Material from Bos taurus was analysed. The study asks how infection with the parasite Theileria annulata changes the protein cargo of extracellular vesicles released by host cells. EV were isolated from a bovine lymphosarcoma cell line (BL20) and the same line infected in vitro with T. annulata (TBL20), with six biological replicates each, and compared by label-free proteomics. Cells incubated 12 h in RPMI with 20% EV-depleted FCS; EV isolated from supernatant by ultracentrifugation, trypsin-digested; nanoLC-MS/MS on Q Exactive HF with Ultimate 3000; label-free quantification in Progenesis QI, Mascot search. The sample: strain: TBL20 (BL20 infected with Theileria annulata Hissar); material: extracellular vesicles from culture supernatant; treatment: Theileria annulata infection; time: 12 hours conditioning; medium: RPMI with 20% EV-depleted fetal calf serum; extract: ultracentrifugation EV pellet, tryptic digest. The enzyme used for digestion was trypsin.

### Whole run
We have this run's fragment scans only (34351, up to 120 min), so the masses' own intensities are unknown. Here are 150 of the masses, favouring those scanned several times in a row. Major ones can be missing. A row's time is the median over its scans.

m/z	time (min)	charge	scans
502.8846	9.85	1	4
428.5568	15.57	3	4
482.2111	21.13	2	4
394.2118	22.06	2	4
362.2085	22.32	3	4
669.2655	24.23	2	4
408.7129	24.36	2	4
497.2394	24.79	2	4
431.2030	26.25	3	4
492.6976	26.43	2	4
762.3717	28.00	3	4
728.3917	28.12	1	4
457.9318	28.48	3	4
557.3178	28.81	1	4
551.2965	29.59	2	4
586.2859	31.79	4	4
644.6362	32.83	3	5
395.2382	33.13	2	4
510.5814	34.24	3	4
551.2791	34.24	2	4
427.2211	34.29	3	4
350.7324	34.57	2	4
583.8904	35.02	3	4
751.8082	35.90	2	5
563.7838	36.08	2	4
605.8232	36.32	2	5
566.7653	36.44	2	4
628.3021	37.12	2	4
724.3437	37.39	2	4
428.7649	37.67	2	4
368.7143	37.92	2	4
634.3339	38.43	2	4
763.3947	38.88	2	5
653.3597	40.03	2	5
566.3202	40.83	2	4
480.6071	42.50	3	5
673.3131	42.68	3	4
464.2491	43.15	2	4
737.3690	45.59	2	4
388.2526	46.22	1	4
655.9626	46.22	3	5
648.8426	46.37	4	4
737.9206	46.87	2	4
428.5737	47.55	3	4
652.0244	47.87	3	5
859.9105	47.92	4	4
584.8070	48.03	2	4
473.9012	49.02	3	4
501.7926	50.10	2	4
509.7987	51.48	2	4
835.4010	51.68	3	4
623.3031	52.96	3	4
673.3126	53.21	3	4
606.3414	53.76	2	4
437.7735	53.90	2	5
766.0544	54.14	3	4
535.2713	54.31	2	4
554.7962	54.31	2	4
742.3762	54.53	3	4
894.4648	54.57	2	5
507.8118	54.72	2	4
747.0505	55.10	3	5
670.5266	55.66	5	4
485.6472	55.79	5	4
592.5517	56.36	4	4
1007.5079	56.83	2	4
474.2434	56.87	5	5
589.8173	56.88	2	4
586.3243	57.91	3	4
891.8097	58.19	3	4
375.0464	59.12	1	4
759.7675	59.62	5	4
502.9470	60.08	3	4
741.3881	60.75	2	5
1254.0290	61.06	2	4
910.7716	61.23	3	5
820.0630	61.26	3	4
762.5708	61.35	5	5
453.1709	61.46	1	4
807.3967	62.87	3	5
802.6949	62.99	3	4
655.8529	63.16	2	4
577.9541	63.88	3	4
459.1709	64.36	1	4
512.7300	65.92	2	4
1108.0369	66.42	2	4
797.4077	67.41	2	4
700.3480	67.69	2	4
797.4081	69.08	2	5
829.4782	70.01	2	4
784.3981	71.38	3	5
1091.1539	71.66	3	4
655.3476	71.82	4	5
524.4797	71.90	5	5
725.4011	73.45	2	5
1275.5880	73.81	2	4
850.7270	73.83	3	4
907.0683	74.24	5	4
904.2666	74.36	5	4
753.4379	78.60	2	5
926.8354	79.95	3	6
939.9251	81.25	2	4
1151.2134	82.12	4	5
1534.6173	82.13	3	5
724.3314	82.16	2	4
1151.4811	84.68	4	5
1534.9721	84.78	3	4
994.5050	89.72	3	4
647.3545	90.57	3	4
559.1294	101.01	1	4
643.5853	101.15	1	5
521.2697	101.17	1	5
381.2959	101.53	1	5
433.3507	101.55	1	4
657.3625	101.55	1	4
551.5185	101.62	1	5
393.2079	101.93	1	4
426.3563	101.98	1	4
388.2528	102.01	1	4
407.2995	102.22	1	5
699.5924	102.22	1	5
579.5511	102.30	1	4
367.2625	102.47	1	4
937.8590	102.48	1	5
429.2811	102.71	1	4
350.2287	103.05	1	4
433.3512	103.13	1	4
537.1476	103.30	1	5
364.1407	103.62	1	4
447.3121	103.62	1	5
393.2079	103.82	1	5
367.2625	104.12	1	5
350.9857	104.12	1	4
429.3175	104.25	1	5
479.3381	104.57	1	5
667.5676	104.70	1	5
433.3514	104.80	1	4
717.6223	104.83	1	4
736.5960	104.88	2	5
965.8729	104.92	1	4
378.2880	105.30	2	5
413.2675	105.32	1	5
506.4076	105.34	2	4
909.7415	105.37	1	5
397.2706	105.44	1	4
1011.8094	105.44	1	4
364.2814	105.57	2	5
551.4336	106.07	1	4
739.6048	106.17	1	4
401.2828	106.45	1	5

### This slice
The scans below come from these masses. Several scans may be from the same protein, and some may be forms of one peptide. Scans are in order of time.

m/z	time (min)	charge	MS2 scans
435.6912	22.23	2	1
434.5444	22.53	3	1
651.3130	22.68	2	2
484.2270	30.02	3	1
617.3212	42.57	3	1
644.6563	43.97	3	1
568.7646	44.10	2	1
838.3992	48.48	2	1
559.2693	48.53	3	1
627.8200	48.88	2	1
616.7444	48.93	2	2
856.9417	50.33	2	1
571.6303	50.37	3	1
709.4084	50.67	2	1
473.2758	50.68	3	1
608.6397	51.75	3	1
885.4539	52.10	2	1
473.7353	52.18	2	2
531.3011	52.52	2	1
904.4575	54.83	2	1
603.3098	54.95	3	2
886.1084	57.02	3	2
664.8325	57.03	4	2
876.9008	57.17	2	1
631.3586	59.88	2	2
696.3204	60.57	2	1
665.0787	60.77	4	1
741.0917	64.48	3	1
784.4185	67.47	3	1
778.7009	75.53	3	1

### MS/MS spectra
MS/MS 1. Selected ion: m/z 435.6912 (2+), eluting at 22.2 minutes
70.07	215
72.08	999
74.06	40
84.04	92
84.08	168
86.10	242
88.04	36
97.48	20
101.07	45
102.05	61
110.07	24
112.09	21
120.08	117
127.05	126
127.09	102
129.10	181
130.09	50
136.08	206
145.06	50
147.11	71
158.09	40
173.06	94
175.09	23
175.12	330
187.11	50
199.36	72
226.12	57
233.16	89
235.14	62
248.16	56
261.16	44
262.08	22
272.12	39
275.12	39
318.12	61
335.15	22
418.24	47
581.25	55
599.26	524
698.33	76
What each peak is:
| m/z | ion |
|---|---|
| 175.12 | y1 |
| 335.15 | y2 |
| 599.26 | y4 |
| 698.33 | y5 |
| 173.06 | b2 |
| 272.12 | b3 |
| 158.09 | y1-17 |
| 318.12 | y2-17 |
| 581.25 | y4-18 |
| 145.06 | a2 |
| 262.08 | int. TC[+57.0215] |
| 72.08 | immonium V |
| 74.06 | immonium T |
| 88.04 | immonium D |
| 112.09 | immonium R-17 |
| 136.08 | immonium Y |
First choice: GDVYTC[+57.0215]R
ID confidence: 0.90
Other candidates: none close
Protein: MHC class II antigen (BoLA-DQB, A0A8T9EGZ7)

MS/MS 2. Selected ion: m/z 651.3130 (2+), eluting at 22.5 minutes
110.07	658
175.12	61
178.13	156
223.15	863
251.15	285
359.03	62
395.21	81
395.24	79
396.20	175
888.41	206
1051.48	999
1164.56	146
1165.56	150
What each peak is:
| m/z | ion |
|---|---|
| 175.12 | y1 |
| 888.41 | y7 |
| 1051.48 | y8 |
| 1164.56 | y9 |
| 251.15 | b2 |
| 396.20 | b3-18 |
| 223.15 | a2 |
| 110.07 | immonium H |
| 1165.56 | y9 M+1 |
First choice: HIYNQEENVR
ID confidence: 0.90
Other candidates: none close
Protein: MHC class II antigen (BoLA-DQB, A0A8T9EGZ7)

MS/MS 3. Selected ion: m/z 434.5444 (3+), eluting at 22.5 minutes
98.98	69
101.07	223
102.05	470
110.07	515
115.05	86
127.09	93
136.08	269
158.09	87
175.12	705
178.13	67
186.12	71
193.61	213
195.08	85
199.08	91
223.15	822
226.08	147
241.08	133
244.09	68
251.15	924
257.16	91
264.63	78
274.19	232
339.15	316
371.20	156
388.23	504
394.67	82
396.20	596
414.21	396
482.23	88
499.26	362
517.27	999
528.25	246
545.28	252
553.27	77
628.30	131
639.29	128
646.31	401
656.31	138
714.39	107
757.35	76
What each peak is:
| m/z | ion |
|---|---|
| 175.12 | y1 |
| 274.19 | y2 |
| 388.23 | y3 |
| 517.27 | y4 |
| 646.31 | y5 |
| 251.15 | b2 |
| 414.21 | b3 |
| 528.25 | b4 |
| 264.63 | b4(2+) |
| 656.31 | b5 |
| 158.09 | y1-17 |
| 257.16 | y2-17 |
| 371.20 | y3-17 |
| 499.26 | y4-18 |
| 628.30 | y5-18 |
| 757.35 | y6-17 |
| 396.20 | b3-18 |
| 639.29 | b5-17 |
| 223.15 | a2 |
| 226.08 | int. EN-18 |
| 244.09 | int. EN |
| 101.07 | immonium Q |
| 102.05 | immonium E |
| 110.07 | immonium H |
| 136.08 | immonium Y |
First choice: HIYNQEENVR
ID confidence: 0.99
Other candidates: none close
Protein: MHC class II antigen (BoLA-DQB, A0A8T9EGZ7)

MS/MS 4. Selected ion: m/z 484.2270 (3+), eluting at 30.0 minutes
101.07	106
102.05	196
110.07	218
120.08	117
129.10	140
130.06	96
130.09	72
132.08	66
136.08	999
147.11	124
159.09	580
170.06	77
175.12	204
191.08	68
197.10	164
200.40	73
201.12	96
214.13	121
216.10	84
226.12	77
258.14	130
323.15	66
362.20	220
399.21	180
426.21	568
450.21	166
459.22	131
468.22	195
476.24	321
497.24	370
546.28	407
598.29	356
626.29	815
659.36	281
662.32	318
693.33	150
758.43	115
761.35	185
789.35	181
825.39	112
What each peak is:
| m/z | ion |
|---|---|
| 147.11 | y1 |
| 362.20 | y3 |
| 476.24 | y4 |
| 662.32 | y5 |
| 825.39 | y6 |
| 214.13 | b2 |
| 426.21 | b4 |
| 497.24 | b5 |
| 626.29 | b6 |
| 789.35 | b7 |
| 129.10 | y1-18 |
| 130.09 | y1-17 |
| 258.14 | y2-17 |
| 459.22 | y4-17 |
| 323.15 | y5-17(2+) |
| 197.10 | b2-17 |
| 598.29 | a6 |
| 761.35 | a7 |
| 216.10 | int. SQ |
| 101.07 | immonium Q |
| 102.05 | immonium E |
| 136.08 | immonium Y |
| 159.09 | immonium W |
First choice: GRPDAEYWNSQK
ID confidence: 0.99
Other candidates: none close
Protein: MHC class II antigen (BoLA-DQB, A0A8T9EGZ7)

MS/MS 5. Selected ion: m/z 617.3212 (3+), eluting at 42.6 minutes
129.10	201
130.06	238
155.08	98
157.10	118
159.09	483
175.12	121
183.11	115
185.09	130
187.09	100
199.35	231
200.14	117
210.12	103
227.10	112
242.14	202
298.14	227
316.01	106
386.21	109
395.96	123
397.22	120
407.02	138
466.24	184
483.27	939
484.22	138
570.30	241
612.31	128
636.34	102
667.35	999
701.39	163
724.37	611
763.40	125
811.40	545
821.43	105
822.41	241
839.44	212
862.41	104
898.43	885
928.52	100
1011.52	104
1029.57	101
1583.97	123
What each peak is:
| m/z | ion |
|---|---|
| 175.12 | y1 |
| 386.21 | y4 |
| 483.27 | y5 |
| 242.14 | y5(2+) |
| 570.30 | y6 |
| 667.35 | y7 |
| 724.37 | y8 |
| 811.40 | y9 |
| 898.43 | y10 |
| 1011.52 | y11 |
| 839.44 | b7 |
| 466.24 | y5-17 |
| 210.12 | b2-18 |
| 636.34 | b6-17 |
| 821.43 | b7-18 |
| 822.41 | b7-17 |
| 200.14 | a2 |
| 155.08 | int. GP |
| 157.10 | int. PS-28 |
| 185.09 | int. PS |
| 227.10 | int. PE |
| 298.14 | int. PEA |
| 484.22 | int. PEAW |
| 159.09 | immonium W |
First choice: QVKPEAWLSSGPSPGPGR
ID confidence: 0.99
Other candidates: none close
Protein: CD1D antigen, d polypeptide (CD1D, A1L565)

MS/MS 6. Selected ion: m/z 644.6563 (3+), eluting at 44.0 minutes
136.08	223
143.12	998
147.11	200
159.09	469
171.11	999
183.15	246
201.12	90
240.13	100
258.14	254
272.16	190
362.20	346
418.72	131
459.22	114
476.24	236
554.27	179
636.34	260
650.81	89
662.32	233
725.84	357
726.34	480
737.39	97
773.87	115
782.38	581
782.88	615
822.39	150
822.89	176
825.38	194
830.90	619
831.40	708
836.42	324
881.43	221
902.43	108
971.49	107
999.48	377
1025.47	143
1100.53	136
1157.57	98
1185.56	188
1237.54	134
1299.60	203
Compared with scan 4, the neutral mass is about 481.29 Da heavier. Recurring here: scan 4's y1, y3, y4, y5 and y6.
What each peak is:
| m/z | ion |
|---|---|
| 147.11 | y1 |
| 362.20 | y3 |
| 476.24 | y4 |
| 662.32 | y5 |
| 825.38 | y6 |
| 1025.47 | y8 |
| 1237.54 | y10 |
| 725.84 | y12(2+) |
| 782.38 | y13(2+) |
| 830.90 | y14(2+) |
| 554.27 | y14(3+) |
| 881.43 | y15(2+) |
| 171.11 | b2 |
| 272.16 | b3 |
| 258.14 | y2-17 |
| 459.22 | y4-17 |
| 773.87 | y13-17(2+) |
| 822.39 | y14-17(2+) |
| 143.12 | a2 |
| 201.12 | int. VT |
| 636.34 | int. PLGRPD |
| 136.08 | immonium Y |
| 159.09 | immonium W |
| 726.34 | y12(2+) M+1 |
| 782.88 | y13(2+) M+1 |
| 822.89 | y14-17(2+) M+1 |
| 831.40 | y14(2+) M+1 |
First choice: AVTPLGRPDAEYWNSQK
ID confidence: 0.99
Other candidates: none close
Protein: MHC class II antigen (BoLA-DQB, A0A8T9EGZ7)

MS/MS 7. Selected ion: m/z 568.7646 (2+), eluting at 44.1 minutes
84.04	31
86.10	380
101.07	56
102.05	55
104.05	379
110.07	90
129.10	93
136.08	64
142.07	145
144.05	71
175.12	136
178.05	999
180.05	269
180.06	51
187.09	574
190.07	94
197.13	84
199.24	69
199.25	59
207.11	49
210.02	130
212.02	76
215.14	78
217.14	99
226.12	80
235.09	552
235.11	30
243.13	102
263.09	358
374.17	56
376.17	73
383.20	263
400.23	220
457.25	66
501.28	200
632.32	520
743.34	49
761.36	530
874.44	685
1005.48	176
What each peak is:
| m/z | ion |
|---|---|
| 175.12 | y1 |
| 400.23 | y3 |
| 501.28 | y4 |
| 632.32 | y5 |
| 761.36 | y6 |
| 874.44 | y7 |
| 1005.48 | y8 |
| 263.09 | b2 |
| 376.17 | b3 |
| 383.20 | y3-17 |
| 743.34 | y6-18 |
| 235.09 | a2 |
| 215.14 | int. LE-28 |
| 226.12 | int. PQ |
| 243.13 | int. LE |
| 374.17 | int. MLE |
| 84.04 | immonium E-18 |
| 86.10 | immonium L/I |
| 101.07 | immonium Q |
| 102.05 | immonium E |
| 104.05 | immonium M |
First choice: MMLEMTPQR
ID confidence: 0.99
Other candidates: none close
Protein: MHC class II antigen (BoLA-DQB, A0A8T9EGZ7)

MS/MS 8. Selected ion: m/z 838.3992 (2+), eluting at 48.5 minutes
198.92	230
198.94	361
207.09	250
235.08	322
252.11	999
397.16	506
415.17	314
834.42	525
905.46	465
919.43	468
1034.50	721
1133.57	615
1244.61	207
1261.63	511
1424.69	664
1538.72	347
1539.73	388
What each peak is:
| m/z | ion |
|---|---|
| 834.42 | y6 |
| 905.46 | y7 |
| 1034.50 | y8 |
| 1133.57 | y9 |
| 1261.63 | y10 |
| 1424.69 | y11 |
| 1538.72 | y12 |
| 252.11 | b2 |
| 415.17 | b3 |
| 1244.61 | y10-17 |
| 235.08 | b2-17 |
| 397.16 | b3-18 |
| 1539.73 | y12 M+1 |
First choice: HNYQVEAPFTWQR
ID confidence: 0.98
Other candidates: none close
Protein: MHC class II antigen (BoLA-DQB, A0A8T9EGZ7)

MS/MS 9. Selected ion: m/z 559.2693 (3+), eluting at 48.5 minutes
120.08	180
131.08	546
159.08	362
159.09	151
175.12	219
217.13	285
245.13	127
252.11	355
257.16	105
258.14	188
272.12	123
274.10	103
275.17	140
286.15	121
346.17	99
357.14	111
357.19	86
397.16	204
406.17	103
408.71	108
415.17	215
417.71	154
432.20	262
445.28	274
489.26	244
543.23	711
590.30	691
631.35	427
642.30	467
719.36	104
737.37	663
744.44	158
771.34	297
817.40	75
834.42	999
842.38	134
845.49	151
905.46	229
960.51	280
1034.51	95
Same neutral mass as scan 8, in a different charge state and at about the same time. The peaks in common include scan 8's b2, b3, y6, y7 and y8.
What each peak is:
| m/z | ion |
|---|---|
| 175.12 | y1 |
| 489.26 | y3 |
| 590.30 | y4 |
| 737.37 | y5 |
| 834.42 | y6 |
| 417.71 | y6(2+) |
| 905.46 | y7 |
| 1034.51 | y8 |
| 252.11 | b2 |
| 415.17 | b3 |
| 543.23 | b4 |
| 272.12 | b4(2+) |
| 642.30 | b5 |
| 771.34 | b6 |
| 842.38 | b7 |
| 286.15 | y2-17 |
| 719.36 | y5-18 |
| 817.40 | y6-17 |
| 408.71 | y6-18(2+) |
| 397.16 | b3-18 |
| 217.13 | int. PF-28 |
| 245.13 | int. PF |
| 346.17 | int. PFT |
| 406.17 | int. NYQ |
| 120.08 | immonium F |
| 159.09 | immonium W |
First choice: HNYQVEAPFTWQR
ID confidence: 0.99
Other candidates: none close
Protein: MHC class II antigen (BoLA-DQB, A0A8T9EGZ7)
Likely co-fragmented peptide: SADTLWGIQK, charge 2, m/z 559.79; its peaks: b2 159.08, b3 274.10, y2 275.17, y4 445.28, y5 631.35, y6 744.44, y7 845.49, y8 960.51

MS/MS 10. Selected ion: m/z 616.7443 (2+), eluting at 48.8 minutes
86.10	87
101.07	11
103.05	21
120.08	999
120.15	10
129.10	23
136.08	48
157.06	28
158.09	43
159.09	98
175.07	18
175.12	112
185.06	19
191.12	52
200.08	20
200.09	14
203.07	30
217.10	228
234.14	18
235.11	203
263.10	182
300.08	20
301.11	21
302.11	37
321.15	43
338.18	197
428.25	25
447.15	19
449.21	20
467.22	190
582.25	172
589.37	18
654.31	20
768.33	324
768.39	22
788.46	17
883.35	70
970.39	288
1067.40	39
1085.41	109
What each peak is:
| m/z | ion |
|---|---|
| 175.12 | y1 |
| 338.18 | y2 |
| 467.22 | y3 |
| 582.25 | y4 |
| 768.33 | y5 |
| 883.35 | y6 |
| 970.39 | y7 |
| 1085.41 | y8 |
| 263.10 | b2 |
| 158.09 | y1-17 |
| 321.15 | y2-17 |
| 449.21 | y3-18 |
| 1067.40 | y8-18 |
| 447.15 | b4-18 |
| 235.11 | a2 |
| 175.07 | int. DS-28 |
| 185.06 | int. DS-18 |
| 203.07 | int. DS |
| 302.11 | int. DW |
| 120.08 | immonium F |
| 136.08 | immonium Y |
| 159.09 | immonium W |
First choice: FDSDWDEYR
ID confidence: 0.99
Other candidates: none close
Protein: MHC class II antigen (BoLA-DQB, A0A8T9EGZ7)

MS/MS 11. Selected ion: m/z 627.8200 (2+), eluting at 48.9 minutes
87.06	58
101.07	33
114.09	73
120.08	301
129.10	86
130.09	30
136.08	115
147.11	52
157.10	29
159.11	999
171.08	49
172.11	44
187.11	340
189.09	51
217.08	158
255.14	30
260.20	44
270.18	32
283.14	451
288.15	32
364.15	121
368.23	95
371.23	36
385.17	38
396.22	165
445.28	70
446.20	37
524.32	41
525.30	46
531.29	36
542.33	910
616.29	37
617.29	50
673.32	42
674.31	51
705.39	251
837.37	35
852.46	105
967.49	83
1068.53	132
What each peak is:
| m/z | ion |
|---|---|
| 147.11 | y1 |
| 260.20 | y2 |
| 445.28 | y4 |
| 542.33 | y5 |
| 705.39 | y6 |
| 852.46 | y7 |
| 967.49 | y8 |
| 1068.53 | y9 |
| 187.11 | b2 |
| 288.15 | b3 |
| 129.10 | y1-18 |
| 130.09 | y1-17 |
| 371.23 | y3-17 |
| 525.30 | y5-17 |
| 385.17 | b4-18 |
| 159.11 | a2 |
| 189.09 | int. TD-28 |
| 217.08 | int. TD |
| 283.14 | int. PGQ |
| 364.15 | int. TDF |
| 396.22 | int. PGQI |
| 446.20 | int. YPGQ |
| 101.07 | immonium Q |
| 120.08 | immonium F |
| 136.08 | immonium Y |
First choice: SVTDFYPGQIK
ID confidence: 0.99
Other candidates: none close
Protein: MHC class II antigen (BoLA-DQB, A0A8T9EGZ7)

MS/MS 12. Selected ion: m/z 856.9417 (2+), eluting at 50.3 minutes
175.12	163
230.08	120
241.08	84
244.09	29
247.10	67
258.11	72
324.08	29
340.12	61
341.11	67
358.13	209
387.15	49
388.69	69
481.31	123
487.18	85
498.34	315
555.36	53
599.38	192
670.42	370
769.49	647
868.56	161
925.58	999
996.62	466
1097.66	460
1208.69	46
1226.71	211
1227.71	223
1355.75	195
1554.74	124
What each peak is:
| m/z | ion |
|---|---|
| 175.12 | y1 |
| 498.34 | y4 |
| 599.38 | y5 |
| 670.42 | y6 |
| 769.49 | y7 |
| 868.56 | y8 |
| 925.58 | y9 |
| 996.62 | y10 |
| 1097.66 | y11 |
| 1226.71 | y12 |
| 1355.75 | y13 |
| 230.08 | b2 |
| 358.13 | b3 |
| 487.18 | b4 |
| 481.31 | y4-17 |
| 1208.69 | y12-18 |
| 340.12 | b3-18 |
| 341.11 | b3-17 |
| 244.09 | int. DQ |
| 258.11 | int. QE |
| 387.15 | int. QEE |
| 1227.71 | y12 M+1 |
First choice: NDQEETAGVVATPLIR
ID confidence: 0.99
Other candidates: none close
Protein: MHC class II antigen (BoLA-DQB, A0A8T9EGZ7)

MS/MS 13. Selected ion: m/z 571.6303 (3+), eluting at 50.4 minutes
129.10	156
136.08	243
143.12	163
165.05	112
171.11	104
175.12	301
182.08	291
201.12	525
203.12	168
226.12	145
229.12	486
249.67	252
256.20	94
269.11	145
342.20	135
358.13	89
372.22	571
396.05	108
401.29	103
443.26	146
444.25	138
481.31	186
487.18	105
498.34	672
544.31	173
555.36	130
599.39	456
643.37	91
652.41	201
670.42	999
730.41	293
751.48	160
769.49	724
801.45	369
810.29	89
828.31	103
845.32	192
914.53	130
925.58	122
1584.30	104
Same neutral mass as scan 12, at another charge and at about the same time. Shared peaks include scan 12's b3, b4, y1, y4, y5, y6, y7 and y9.
What each peak is:
| m/z | ion |
|---|---|
| 175.12 | y1 |
| 401.29 | y3 |
| 498.34 | y4 |
| 249.67 | y4(2+) |
| 599.39 | y5 |
| 670.42 | y6 |
| 769.49 | y7 |
| 925.58 | y9 |
| 358.13 | b3 |
| 487.18 | b4 |
| 845.32 | b8 |
| 481.31 | y4-17 |
| 652.41 | y6-18 |
| 751.48 | y7-18 |
| 143.12 | int. VA-28 |
| 171.11 | int. VA |
First choice: NDQEETAGVVATPLIR
ID confidence: 0.99
Other candidates: none close
Protein: MHC class II antigen (BoLA-DQB, A0A8T9EGZ7)

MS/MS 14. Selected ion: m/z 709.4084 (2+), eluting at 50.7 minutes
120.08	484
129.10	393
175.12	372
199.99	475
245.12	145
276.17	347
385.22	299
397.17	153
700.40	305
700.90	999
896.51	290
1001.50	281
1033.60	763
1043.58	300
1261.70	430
What each peak is:
| m/z | ion |
|---|---|
| 175.12 | y1 |
| 1033.60 | y9 |
| 1261.70 | y11 |
| 385.22 | b3 |
| 896.51 | b8 |
| 1043.58 | b9 |
| 245.12 | y2-17 |
| 700.40 | precursor-18(2+) |
| 700.90 | precursor-17(2+) |
| 120.08 | immonium F |
First choice: RVEPTVTIFLSR
ID confidence: 0.90
Other candidates: none close
Protein: MHC class II antigen (BoLA-DQB, A0A8T9EGZ7)

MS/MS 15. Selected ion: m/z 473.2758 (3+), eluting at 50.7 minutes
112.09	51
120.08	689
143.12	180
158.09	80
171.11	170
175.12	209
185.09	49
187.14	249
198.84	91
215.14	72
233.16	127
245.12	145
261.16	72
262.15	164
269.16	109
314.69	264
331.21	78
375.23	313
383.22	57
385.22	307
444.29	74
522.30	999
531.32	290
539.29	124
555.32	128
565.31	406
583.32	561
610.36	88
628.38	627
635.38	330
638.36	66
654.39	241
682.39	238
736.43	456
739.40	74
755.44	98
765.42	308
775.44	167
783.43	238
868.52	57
What each peak is:
| m/z | ion |
|---|---|
| 175.12 | y1 |
| 262.15 | y2 |
| 375.23 | y3 |
| 522.30 | y4 |
| 635.38 | y5 |
| 736.43 | y6 |
| 385.22 | b3 |
| 583.32 | b5 |
| 682.39 | b6 |
| 783.43 | b7 |
| 158.09 | y1-17 |
| 245.12 | y2-17 |
| 120.08 | b2-17(2+) |
| 565.31 | b5-18 |
| 765.42 | b7-18 |
| 383.22 | b7-18(2+) |
| 555.32 | a5 |
| 654.39 | a6 |
| 755.44 | a7 |
| 187.14 | int. TI-28 |
| 215.14 | int. TI |
| 233.16 | int. IF-28 |
| 261.16 | int. IF |
| 112.09 | immonium R-17 |
First choice: RVEPTVTIFLSR
ID confidence: 0.99
Other candidates: none close
Protein: MHC class II antigen (BoLA-DQB, A0A8T9EGZ7)

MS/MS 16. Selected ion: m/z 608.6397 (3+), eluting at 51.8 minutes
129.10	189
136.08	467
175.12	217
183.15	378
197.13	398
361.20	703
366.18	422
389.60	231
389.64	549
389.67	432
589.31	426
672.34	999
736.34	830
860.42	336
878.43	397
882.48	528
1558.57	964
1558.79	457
What each peak is:
| m/z | ion |
|---|---|
| 175.12 | y1 |
| 361.20 | y2 |
| 589.31 | y4 |
| 736.34 | y5 |
| 366.18 | b3 |
| 878.43 | b8 |
| 882.48 | y7-64 |
| 672.34 | y11-18(2+) |
| 860.42 | b8-18 |
First choice: VEHPSLQSPIM[+15.9949]VEWR
ID confidence: 0.90
Other candidates: none close
Protein: MHC class II antigen (BoLA-DQB, A0A8T9EGZ7)

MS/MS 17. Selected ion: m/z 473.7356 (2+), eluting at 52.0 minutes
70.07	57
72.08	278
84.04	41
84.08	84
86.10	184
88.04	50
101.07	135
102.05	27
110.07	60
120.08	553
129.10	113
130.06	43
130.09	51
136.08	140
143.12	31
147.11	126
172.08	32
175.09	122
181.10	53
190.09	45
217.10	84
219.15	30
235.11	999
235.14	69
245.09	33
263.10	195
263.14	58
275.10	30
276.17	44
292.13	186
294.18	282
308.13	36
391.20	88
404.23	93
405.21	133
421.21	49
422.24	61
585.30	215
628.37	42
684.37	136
What each peak is:
| m/z | ion |
|---|---|
| 147.11 | y1 |
| 294.18 | y2 |
| 422.24 | y3 |
| 585.30 | y4 |
| 684.37 | y5 |
| 263.10 | b2 |
| 129.10 | y1-18 |
| 130.09 | y1-17 |
| 276.17 | y2-18 |
| 404.23 | y3-18 |
| 405.21 | y3-17 |
| 245.09 | b2-18 |
| 88.04 | a1 |
| 235.11 | a2 |
| 235.14 | int. VY-28 |
| 263.14 | int. VY |
| 292.13 | int. YQ |
| 391.20 | int. VYQ |
| 72.08 | immonium V |
| 84.04 | immonium Q-17 |
| 84.08 | immonium K-17 |
| 101.07 | immonium Q |
| 120.08 | immonium F |
| 136.08 | immonium Y |
First choice: DFVYQFK
ID confidence: 0.99
Other candidates: none close
Protein: MHC class II antigen (BoLA-DQB, A0A8T9EGZ7)

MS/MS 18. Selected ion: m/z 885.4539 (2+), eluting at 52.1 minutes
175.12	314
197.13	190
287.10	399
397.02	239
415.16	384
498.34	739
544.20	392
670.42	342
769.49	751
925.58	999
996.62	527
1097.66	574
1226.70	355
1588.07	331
Against scan 13, the neutral mass is about 57.02 Da heavier. Recurring here: scan 13's y1, y4, y6, y7 and y9. Moved by the same mass: that scan's b3 to 415.16, b4 to 544.20.
What each peak is:
| m/z | ion |
|---|---|
| 175.12 | y1 |
| 498.34 | y4 |
| 670.42 | y6 |
| 769.49 | y7 |
| 925.58 | y9 |
| 996.62 | y10 |
| 1097.66 | y11 |
| 1226.70 | y12 |
| 287.10 | b2 |
| 415.16 | b3 |
| 544.20 | b4 |
First choice: [+57.0215]-NDQEETAGVVATPLIR
ID confidence: 0.75
Other candidates: none close
Protein: MHC class II antigen (BoLA-DQB, A0A8T9EGZ7), if the peptide is right

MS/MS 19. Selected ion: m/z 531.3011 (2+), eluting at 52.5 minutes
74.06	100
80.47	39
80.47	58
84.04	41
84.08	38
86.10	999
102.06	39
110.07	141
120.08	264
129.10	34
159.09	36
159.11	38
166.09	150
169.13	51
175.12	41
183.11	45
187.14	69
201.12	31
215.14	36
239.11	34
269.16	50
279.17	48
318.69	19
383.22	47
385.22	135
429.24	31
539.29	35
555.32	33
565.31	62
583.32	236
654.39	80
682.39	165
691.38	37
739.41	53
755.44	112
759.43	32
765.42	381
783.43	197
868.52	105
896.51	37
Against scan 15, this peptide measures about 356.22 Da lighter. The peaks in common include that scan's b3, b5, b6 and b7. Shifted by that mass: that scan's y4 to 166.09 (y1 here), y5 to 279.17 (y2 here).
What each peak is:
| m/z | ion |
|---|---|
| 166.09 | y1 |
| 279.17 | y2 |
| 385.22 | b3 |
| 583.32 | b5 |
| 682.39 | b6 |
| 783.43 | b7 |
| 565.31 | b5-18 |
| 765.42 | b7-18 |
| 383.22 | b7-18(2+) |
| 555.32 | a5 |
| 654.39 | a6 |
| 755.44 | a7 |
| 183.11 | int. TV-18 |
| 187.14 | int. TI-28 |
| 201.12 | int. TV |
| 215.14 | int. TI |
| 74.06 | immonium T |
| 84.04 | immonium E-18 |
| 86.10 | immonium L/I |
| 102.06 | immonium E |
| 120.08 | immonium F |
First choice: RVEPTVTIF
ID confidence: 0.99
Other candidates: none close
Protein: MHC class II antigen (BoLA-DQB, A0A8T9EGZ7)

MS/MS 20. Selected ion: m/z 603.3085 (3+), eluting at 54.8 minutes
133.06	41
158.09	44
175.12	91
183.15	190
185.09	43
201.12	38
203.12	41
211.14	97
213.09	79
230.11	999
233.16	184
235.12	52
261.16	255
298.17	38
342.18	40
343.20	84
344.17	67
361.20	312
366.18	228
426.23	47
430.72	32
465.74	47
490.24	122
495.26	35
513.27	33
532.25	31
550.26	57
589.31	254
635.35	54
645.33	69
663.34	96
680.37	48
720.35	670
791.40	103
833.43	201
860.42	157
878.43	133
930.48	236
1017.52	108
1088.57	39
Against scan 16, this peptide measures about 15.99 Da lighter. The peaks in common include scan 16's b3, b8, y1, y2 and y4. Moved by the same mass: that scan's y5 to 720.35.
What each peak is:
| m/z | ion |
|---|---|
| 175.12 | y1 |
| 361.20 | y2 |
| 490.24 | y3 |
| 589.31 | y4 |
| 720.35 | y5 |
| 833.43 | y6 |
| 930.48 | y7 |
| 465.74 | y7(2+) |
| 1017.52 | y8 |
| 366.18 | b3 |
| 550.26 | b5 |
| 663.34 | b6 |
| 791.40 | b7 |
| 878.43 | b8 |
| 1088.57 | b10 |
| 158.09 | y1-17 |
| 344.17 | y2-17 |
| 532.25 | b5-18 |
| 645.33 | b6-18 |
| 860.42 | b8-18 |
| 430.72 | b8-18(2+) |
| 201.12 | a2 |
| 635.35 | a6 |
| 183.15 | int. PI-28 |
| 185.09 | int. PS |
| 211.14 | int. PI |
| 235.12 | int. HP |
| 298.17 | int. PSL |
| 342.18 | int. PIM |
| 426.23 | int. PSLQ |
| 513.27 | int. PSLQS |
First choice: VEHPSLQSPIMVEWR
ID confidence: 0.99
Other candidates: none close
Protein: MHC class II antigen (BoLA-DQB, A0A8T9EGZ7)

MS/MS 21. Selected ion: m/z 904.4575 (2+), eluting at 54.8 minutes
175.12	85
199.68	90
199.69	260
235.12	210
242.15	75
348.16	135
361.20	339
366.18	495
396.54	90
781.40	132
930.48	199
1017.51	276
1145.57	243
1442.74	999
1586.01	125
The same neutral mass as scan 20, in a different charge state and at about the same time. Shared peaks include that scan's b3, y1, y2, y7 and y8.
What each peak is:
| m/z | ion |
|---|---|
| 175.12 | y1 |
| 361.20 | y2 |
| 930.48 | y7 |
| 1017.51 | y8 |
| 1145.57 | y9 |
| 1442.74 | y12 |
| 366.18 | b3 |
| 781.40 | y13-18(2+) |
| 348.16 | b3-18 |
| 235.12 | int. HP |
| 242.15 | int. LQ |
First choice: VEHPSLQSPIMVEWR
ID confidence: 0.90
Other candidates: none close
Protein: MHC class II antigen (BoLA-DQB, A0A8T9EGZ7)

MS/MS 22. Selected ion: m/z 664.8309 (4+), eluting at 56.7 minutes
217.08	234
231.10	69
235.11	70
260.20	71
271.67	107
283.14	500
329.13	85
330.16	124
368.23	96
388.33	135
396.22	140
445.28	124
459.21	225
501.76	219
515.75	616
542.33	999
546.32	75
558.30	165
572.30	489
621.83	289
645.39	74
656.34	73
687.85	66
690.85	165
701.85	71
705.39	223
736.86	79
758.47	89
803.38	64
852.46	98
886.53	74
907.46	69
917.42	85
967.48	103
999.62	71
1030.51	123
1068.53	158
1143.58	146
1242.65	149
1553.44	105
Relative to scan 11, the neutral mass is about 1401.67 Da heavier. Recurring here: scan 11's y2, y4, y5, y6, y7, y8 and y9.
What each peak is:
| m/z | ion |
|---|---|
| 260.20 | y2 |
| 445.28 | y4 |
| 542.33 | y5 |
| 271.67 | y5(2+) |
| 705.39 | y6 |
| 852.46 | y7 |
| 967.48 | y8 |
| 1068.53 | y9 |
| 231.10 | b2 |
| 803.38 | b7 |
| 917.42 | b8 |
| 459.21 | b8(2+) |
| 1030.51 | b9 |
| 515.75 | b9(2+) |
| 1143.58 | b10 |
| 572.30 | b10(2+) |
| 1242.65 | b11 |
| 621.83 | b11(2+) |
| 701.85 | b12(2+) |
| 217.08 | int. TD |
| 283.14 | int. PGQ |
| 396.22 | int. PGQI |
First choice: TEALNHHNLLVC[+57.0215]SVTDFYPGQIK
ID confidence: 0.99
Other candidates: none close
Protein: MHC class II antigen (BoLA-DQB, A0A8T9EGZ7)

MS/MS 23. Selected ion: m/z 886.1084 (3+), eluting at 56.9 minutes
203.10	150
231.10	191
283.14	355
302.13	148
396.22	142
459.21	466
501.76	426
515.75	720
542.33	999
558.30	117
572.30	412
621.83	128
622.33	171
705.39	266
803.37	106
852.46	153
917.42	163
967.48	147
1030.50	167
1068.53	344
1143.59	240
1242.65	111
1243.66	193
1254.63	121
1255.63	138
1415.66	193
Same neutral mass as scan 22, at another charge and at about the same time. The peaks in common include scan 22's b10(2+), b11, b11(2+), y5, y6, y7, y8 and y9.
What each peak is:
| m/z | ion |
|---|---|
| 542.33 | y5 |
| 705.39 | y6 |
| 852.46 | y7 |
| 967.48 | y8 |
| 1068.53 | y9 |
| 1254.63 | y11 |
| 231.10 | b2 |
| 302.13 | b3 |
| 803.37 | b7 |
| 917.42 | b8 |
| 459.21 | b8(2+) |
| 1030.50 | b9 |
| 515.75 | b9(2+) |
| 1143.59 | b10 |
| 572.30 | b10(2+) |
| 1242.65 | b11 |
| 621.83 | b11(2+) |
| 203.10 | a2 |
| 283.14 | int. PGQ |
| 396.22 | int. PGQI |
| 622.33 | b11(2+) M+1 |
| 1255.63 | y11 M+1 |
First choice: TEALNHHNLLVC[+57.0215]SVTDFYPGQIK
ID confidence: 0.99
Other candidates: none close
Protein: MHC class II antigen (BoLA-DQB, A0A8T9EGZ7)

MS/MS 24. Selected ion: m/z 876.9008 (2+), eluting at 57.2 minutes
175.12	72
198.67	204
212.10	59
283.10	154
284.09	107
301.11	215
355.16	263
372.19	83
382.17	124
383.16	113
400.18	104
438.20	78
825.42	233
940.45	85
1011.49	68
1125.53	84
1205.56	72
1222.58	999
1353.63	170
What each peak is:
| m/z | ion |
|---|---|
| 175.12 | y1 |
| 825.42 | y6 |
| 940.45 | y7 |
| 1011.49 | y8 |
| 1125.53 | y9 |
| 1222.58 | y10 |
| 1353.63 | y11 |
| 301.11 | b3 |
| 400.18 | b4 |
| 1205.56 | y10-17 |
| 283.10 | b3-18 |
| 284.09 | b3-17 |
| 382.17 | b4-18 |
| 383.16 | b4-17 |
| 372.19 | a4 |
| 212.10 | int. PN |
First choice: QGDVMPNADSTWYLR
ID confidence: 0.99
Other candidates: none close
Protein: CD1D antigen, d polypeptide (CD1D, A1L565)

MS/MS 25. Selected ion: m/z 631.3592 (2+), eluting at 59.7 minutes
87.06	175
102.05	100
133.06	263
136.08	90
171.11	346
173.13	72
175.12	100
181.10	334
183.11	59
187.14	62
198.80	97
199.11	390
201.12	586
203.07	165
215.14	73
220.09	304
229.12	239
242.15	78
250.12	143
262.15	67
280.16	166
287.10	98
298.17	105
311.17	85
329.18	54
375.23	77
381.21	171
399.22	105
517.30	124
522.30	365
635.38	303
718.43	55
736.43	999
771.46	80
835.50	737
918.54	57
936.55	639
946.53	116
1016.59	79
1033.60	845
Compared with scan 14, the neutral mass is about 156.10 Da lighter. The peaks in common include that scan's y1 and y9. Moved by the same mass: scan 14's b3 to 229.12 (b2 here).
What each peak is:
| m/z | ion |
|---|---|
| 175.12 | y1 |
| 262.15 | y2 |
| 375.23 | y3 |
| 522.30 | y4 |
| 635.38 | y5 |
| 736.43 | y6 |
| 835.50 | y7 |
| 936.55 | y8 |
| 1033.60 | y9 |
| 517.30 | y9(2+) |
| 229.12 | b2 |
| 718.43 | y6-18 |
| 918.54 | y8-18 |
| 201.12 | a2 |
| 298.17 | a3 |
| 171.11 | int. PT-28 |
| 181.10 | int. PT-18 |
| 187.14 | int. TI-28 |
| 199.11 | int. PT |
| 215.14 | int. TI |
| 399.22 | int. PTVT |
| 102.05 | immonium E |
First choice: VEPTVTIFLSR
ID confidence: 0.99
Other candidates: none close
Protein: MHC class II antigen (BoLA-DQB, A0A8T9EGZ7)

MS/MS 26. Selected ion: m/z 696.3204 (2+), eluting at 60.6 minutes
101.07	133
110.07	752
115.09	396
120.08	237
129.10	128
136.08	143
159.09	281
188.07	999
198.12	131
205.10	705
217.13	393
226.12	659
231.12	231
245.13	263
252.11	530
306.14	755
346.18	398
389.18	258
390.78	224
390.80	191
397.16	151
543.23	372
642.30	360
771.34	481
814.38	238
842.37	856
Compared with scan 9, this peptide measures about 284.16 Da lighter. Recurring here: that scan's b2, b4, b5, b6 and b7. Moved by the same mass: that scan's y3 to 205.10 (y1 here), y4 to 306.14 (y2 here).
What each peak is:
| m/z | ion |
|---|---|
| 205.10 | y1 |
| 306.14 | y2 |
| 252.11 | b2 |
| 543.23 | b4 |
| 642.30 | b5 |
| 771.34 | b6 |
| 842.37 | b7 |
| 397.16 | b3-18 |
| 814.38 | a7 |
| 217.13 | int. PF-28 |
| 245.13 | int. PF |
| 346.18 | int. PFT |
| 101.07 | immonium Q |
| 110.07 | immonium H |
| 120.08 | immonium F |
| 136.08 | immonium Y |
| 159.09 | immonium W |
First choice: HNYQVEAPFTW
ID confidence: 0.99
Other candidates: none close
Protein: MHC class II antigen (BoLA-DQB, A0A8T9EGZ7)

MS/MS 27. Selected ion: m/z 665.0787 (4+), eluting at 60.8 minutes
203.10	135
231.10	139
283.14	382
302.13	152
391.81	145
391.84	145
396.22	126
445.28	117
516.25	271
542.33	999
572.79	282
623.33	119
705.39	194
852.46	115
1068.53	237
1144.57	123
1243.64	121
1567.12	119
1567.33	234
What each peak is:
| m/z | ion |
|---|---|
| 445.28 | y4 |
| 542.33 | y5 |
| 705.39 | y6 |
| 852.46 | y7 |
| 1068.53 | y9 |
| 231.10 | b2 |
| 302.13 | b3 |
| 516.25 | b9(2+) |
| 1144.57 | b10 |
| 572.79 | b10(2+) |
| 1243.64 | b11 |
| 203.10 | a2 |
| 283.14 | int. PGQ |
| 396.22 | int. PGQI |
First choice: TEALN[+0.9840]HHNLLVC[+57.0215]SVTDFYPGQIK
ID confidence: 0.50
Other candidates: TEALNHHN[+0.9840]LLVC[+57.0215]SVTDFYPGQIK, 0.35
Protein: MHC class II antigen (BoLA-DQB, A0A8T9EGZ7)

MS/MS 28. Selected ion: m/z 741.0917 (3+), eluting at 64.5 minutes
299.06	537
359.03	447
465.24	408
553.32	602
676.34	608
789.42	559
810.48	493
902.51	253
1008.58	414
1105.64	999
What each peak is:
| m/z | ion |
|---|---|
| 810.48 | y8 |
| 1008.58 | y10 |
| 1105.64 | y11 |
| 553.32 | y11(2+) |
| 465.24 | b4 |
| 676.34 | b6 |
| 789.42 | b7 |
| 902.51 | b8 |
First choice: HLDVPNIIITPPTPTGVALPR
ID confidence: 0.90
Other candidates: none close
Protein: Chromosome 16 open reading frame 74 (C18H16orf74, A0AAA9TXH9)

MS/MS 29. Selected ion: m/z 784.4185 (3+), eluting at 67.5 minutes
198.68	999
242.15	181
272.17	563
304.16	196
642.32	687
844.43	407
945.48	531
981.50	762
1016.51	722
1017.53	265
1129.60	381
What each peak is:
| m/z | ion |
|---|---|
| 272.17 | y2 |
| 844.43 | y7 |
| 945.48 | y8 |
| 1016.51 | y9 |
| 1129.60 | y10 |
| 642.32 | b5 |
| 981.50 | b8 |
| 242.15 | int. IQ |
First choice: LHVEYPLEIQIATGC[+57.0215]ELLPR
ID confidence: 0.90
Other candidates: none close
Protein: CD1D antigen, d polypeptide (CD1D, A1L565)

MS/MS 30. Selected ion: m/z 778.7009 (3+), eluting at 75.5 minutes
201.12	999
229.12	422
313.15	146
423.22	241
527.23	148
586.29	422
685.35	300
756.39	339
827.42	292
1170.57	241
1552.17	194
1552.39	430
What each peak is:
| m/z | ion |
|---|---|
| 423.22 | y3 |
| 586.29 | y4 |
| 685.35 | y5 |
| 756.39 | y6 |
| 827.42 | y7 |
| 1170.57 | y10 |
| 229.12 | b2 |
| 201.12 | a2 |
| 313.15 | int. PTN |
First choice: DLDPTNMTYITNQAAVYFEK
ID confidence: 0.90
Other candidates: none close
Protein: Stress-induced-phosphoprotein 1 (STIP1, Q3ZBZ8)

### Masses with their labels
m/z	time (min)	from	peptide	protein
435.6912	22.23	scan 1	GDVYTC[+57.0215]R	BoLA-DQB
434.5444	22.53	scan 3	HIYNQEENVR	BoLA-DQB
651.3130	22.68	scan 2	HIYNQEENVR	BoLA-DQB
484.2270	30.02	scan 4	GRPDAEYWNSQK	BoLA-DQB
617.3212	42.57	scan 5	QVKPEAWLSSGPSPGPGR	CD1D
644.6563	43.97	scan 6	AVTPLGRPDAEYWNSQK	BoLA-DQB
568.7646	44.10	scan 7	MMLEMTPQR	BoLA-DQB
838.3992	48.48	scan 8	HNYQVEAPFTWQR	BoLA-DQB
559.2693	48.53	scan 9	HNYQVEAPFTWQR	BoLA-DQB
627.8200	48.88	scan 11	SVTDFYPGQIK	BoLA-DQB
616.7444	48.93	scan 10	FDSDWDEYR	BoLA-DQB
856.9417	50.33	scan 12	NDQEETAGVVATPLIR	BoLA-DQB
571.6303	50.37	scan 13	NDQEETAGVVATPLIR	BoLA-DQB
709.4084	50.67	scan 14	RVEPTVTIFLSR	BoLA-DQB
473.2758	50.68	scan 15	RVEPTVTIFLSR	BoLA-DQB
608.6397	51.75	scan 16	VEHPSLQSPIM[+15.9949]VEWR	BoLA-DQB
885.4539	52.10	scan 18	[+57.0215]-NDQEETAGVVATPLIR (uncertain)	BoLA-DQB, if the peptide is right
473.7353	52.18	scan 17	DFVYQFK	BoLA-DQB
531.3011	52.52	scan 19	RVEPTVTIF	BoLA-DQB
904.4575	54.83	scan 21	VEHPSLQSPIMVEWR	BoLA-DQB
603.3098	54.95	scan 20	VEHPSLQSPIMVEWR	BoLA-DQB
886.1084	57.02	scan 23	TEALNHHNLLVC[+57.0215]SVTDFYPGQIK	BoLA-DQB
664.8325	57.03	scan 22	TEALNHHNLLVC[+57.0215]SVTDFYPGQIK	BoLA-DQB
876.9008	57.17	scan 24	QGDVMPNADSTWYLR	CD1D
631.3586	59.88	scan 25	VEPTVTIFLSR	BoLA-DQB
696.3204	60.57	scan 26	HNYQVEAPFTW	BoLA-DQB
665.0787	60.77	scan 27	TEALN[+0.9840]HHNLLVC[+57.0215]SVTDFYPGQIK (site uncertain)	BoLA-DQB
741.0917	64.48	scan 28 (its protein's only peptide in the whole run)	HLDVPNIIITPPTPTGVALPR	C18H16orf74 (rests on one peptide)
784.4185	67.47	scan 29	LHVEYPLEIQIATGC[+57.0215]ELLPR	CD1D
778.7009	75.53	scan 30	DLDPTNMTYITNQAAVYFEK	STIP1

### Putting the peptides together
- Scans 1, 2, 3, 4, 6, 7, 8, 9, 10, 11, 12, 13, 14, 15, 16, 17, 19, 20, 21, 22, 23, 25, 26 and 27: 16 peptides of MHC class II antigen (BoLA-DQB, A0A8T9EGZ7). These scans cover residues 38-44, 62-97, 113-160, 166-181 and 191-221 of its 261 residues. Scan 18 may belong here too.
- Scans 5, 24 and 29: 3 peptides of CD1D antigen, d polypeptide (CD1D, A1L565). These scans cover residues 216-235, 312-329 and 360-374 of its 445 residues.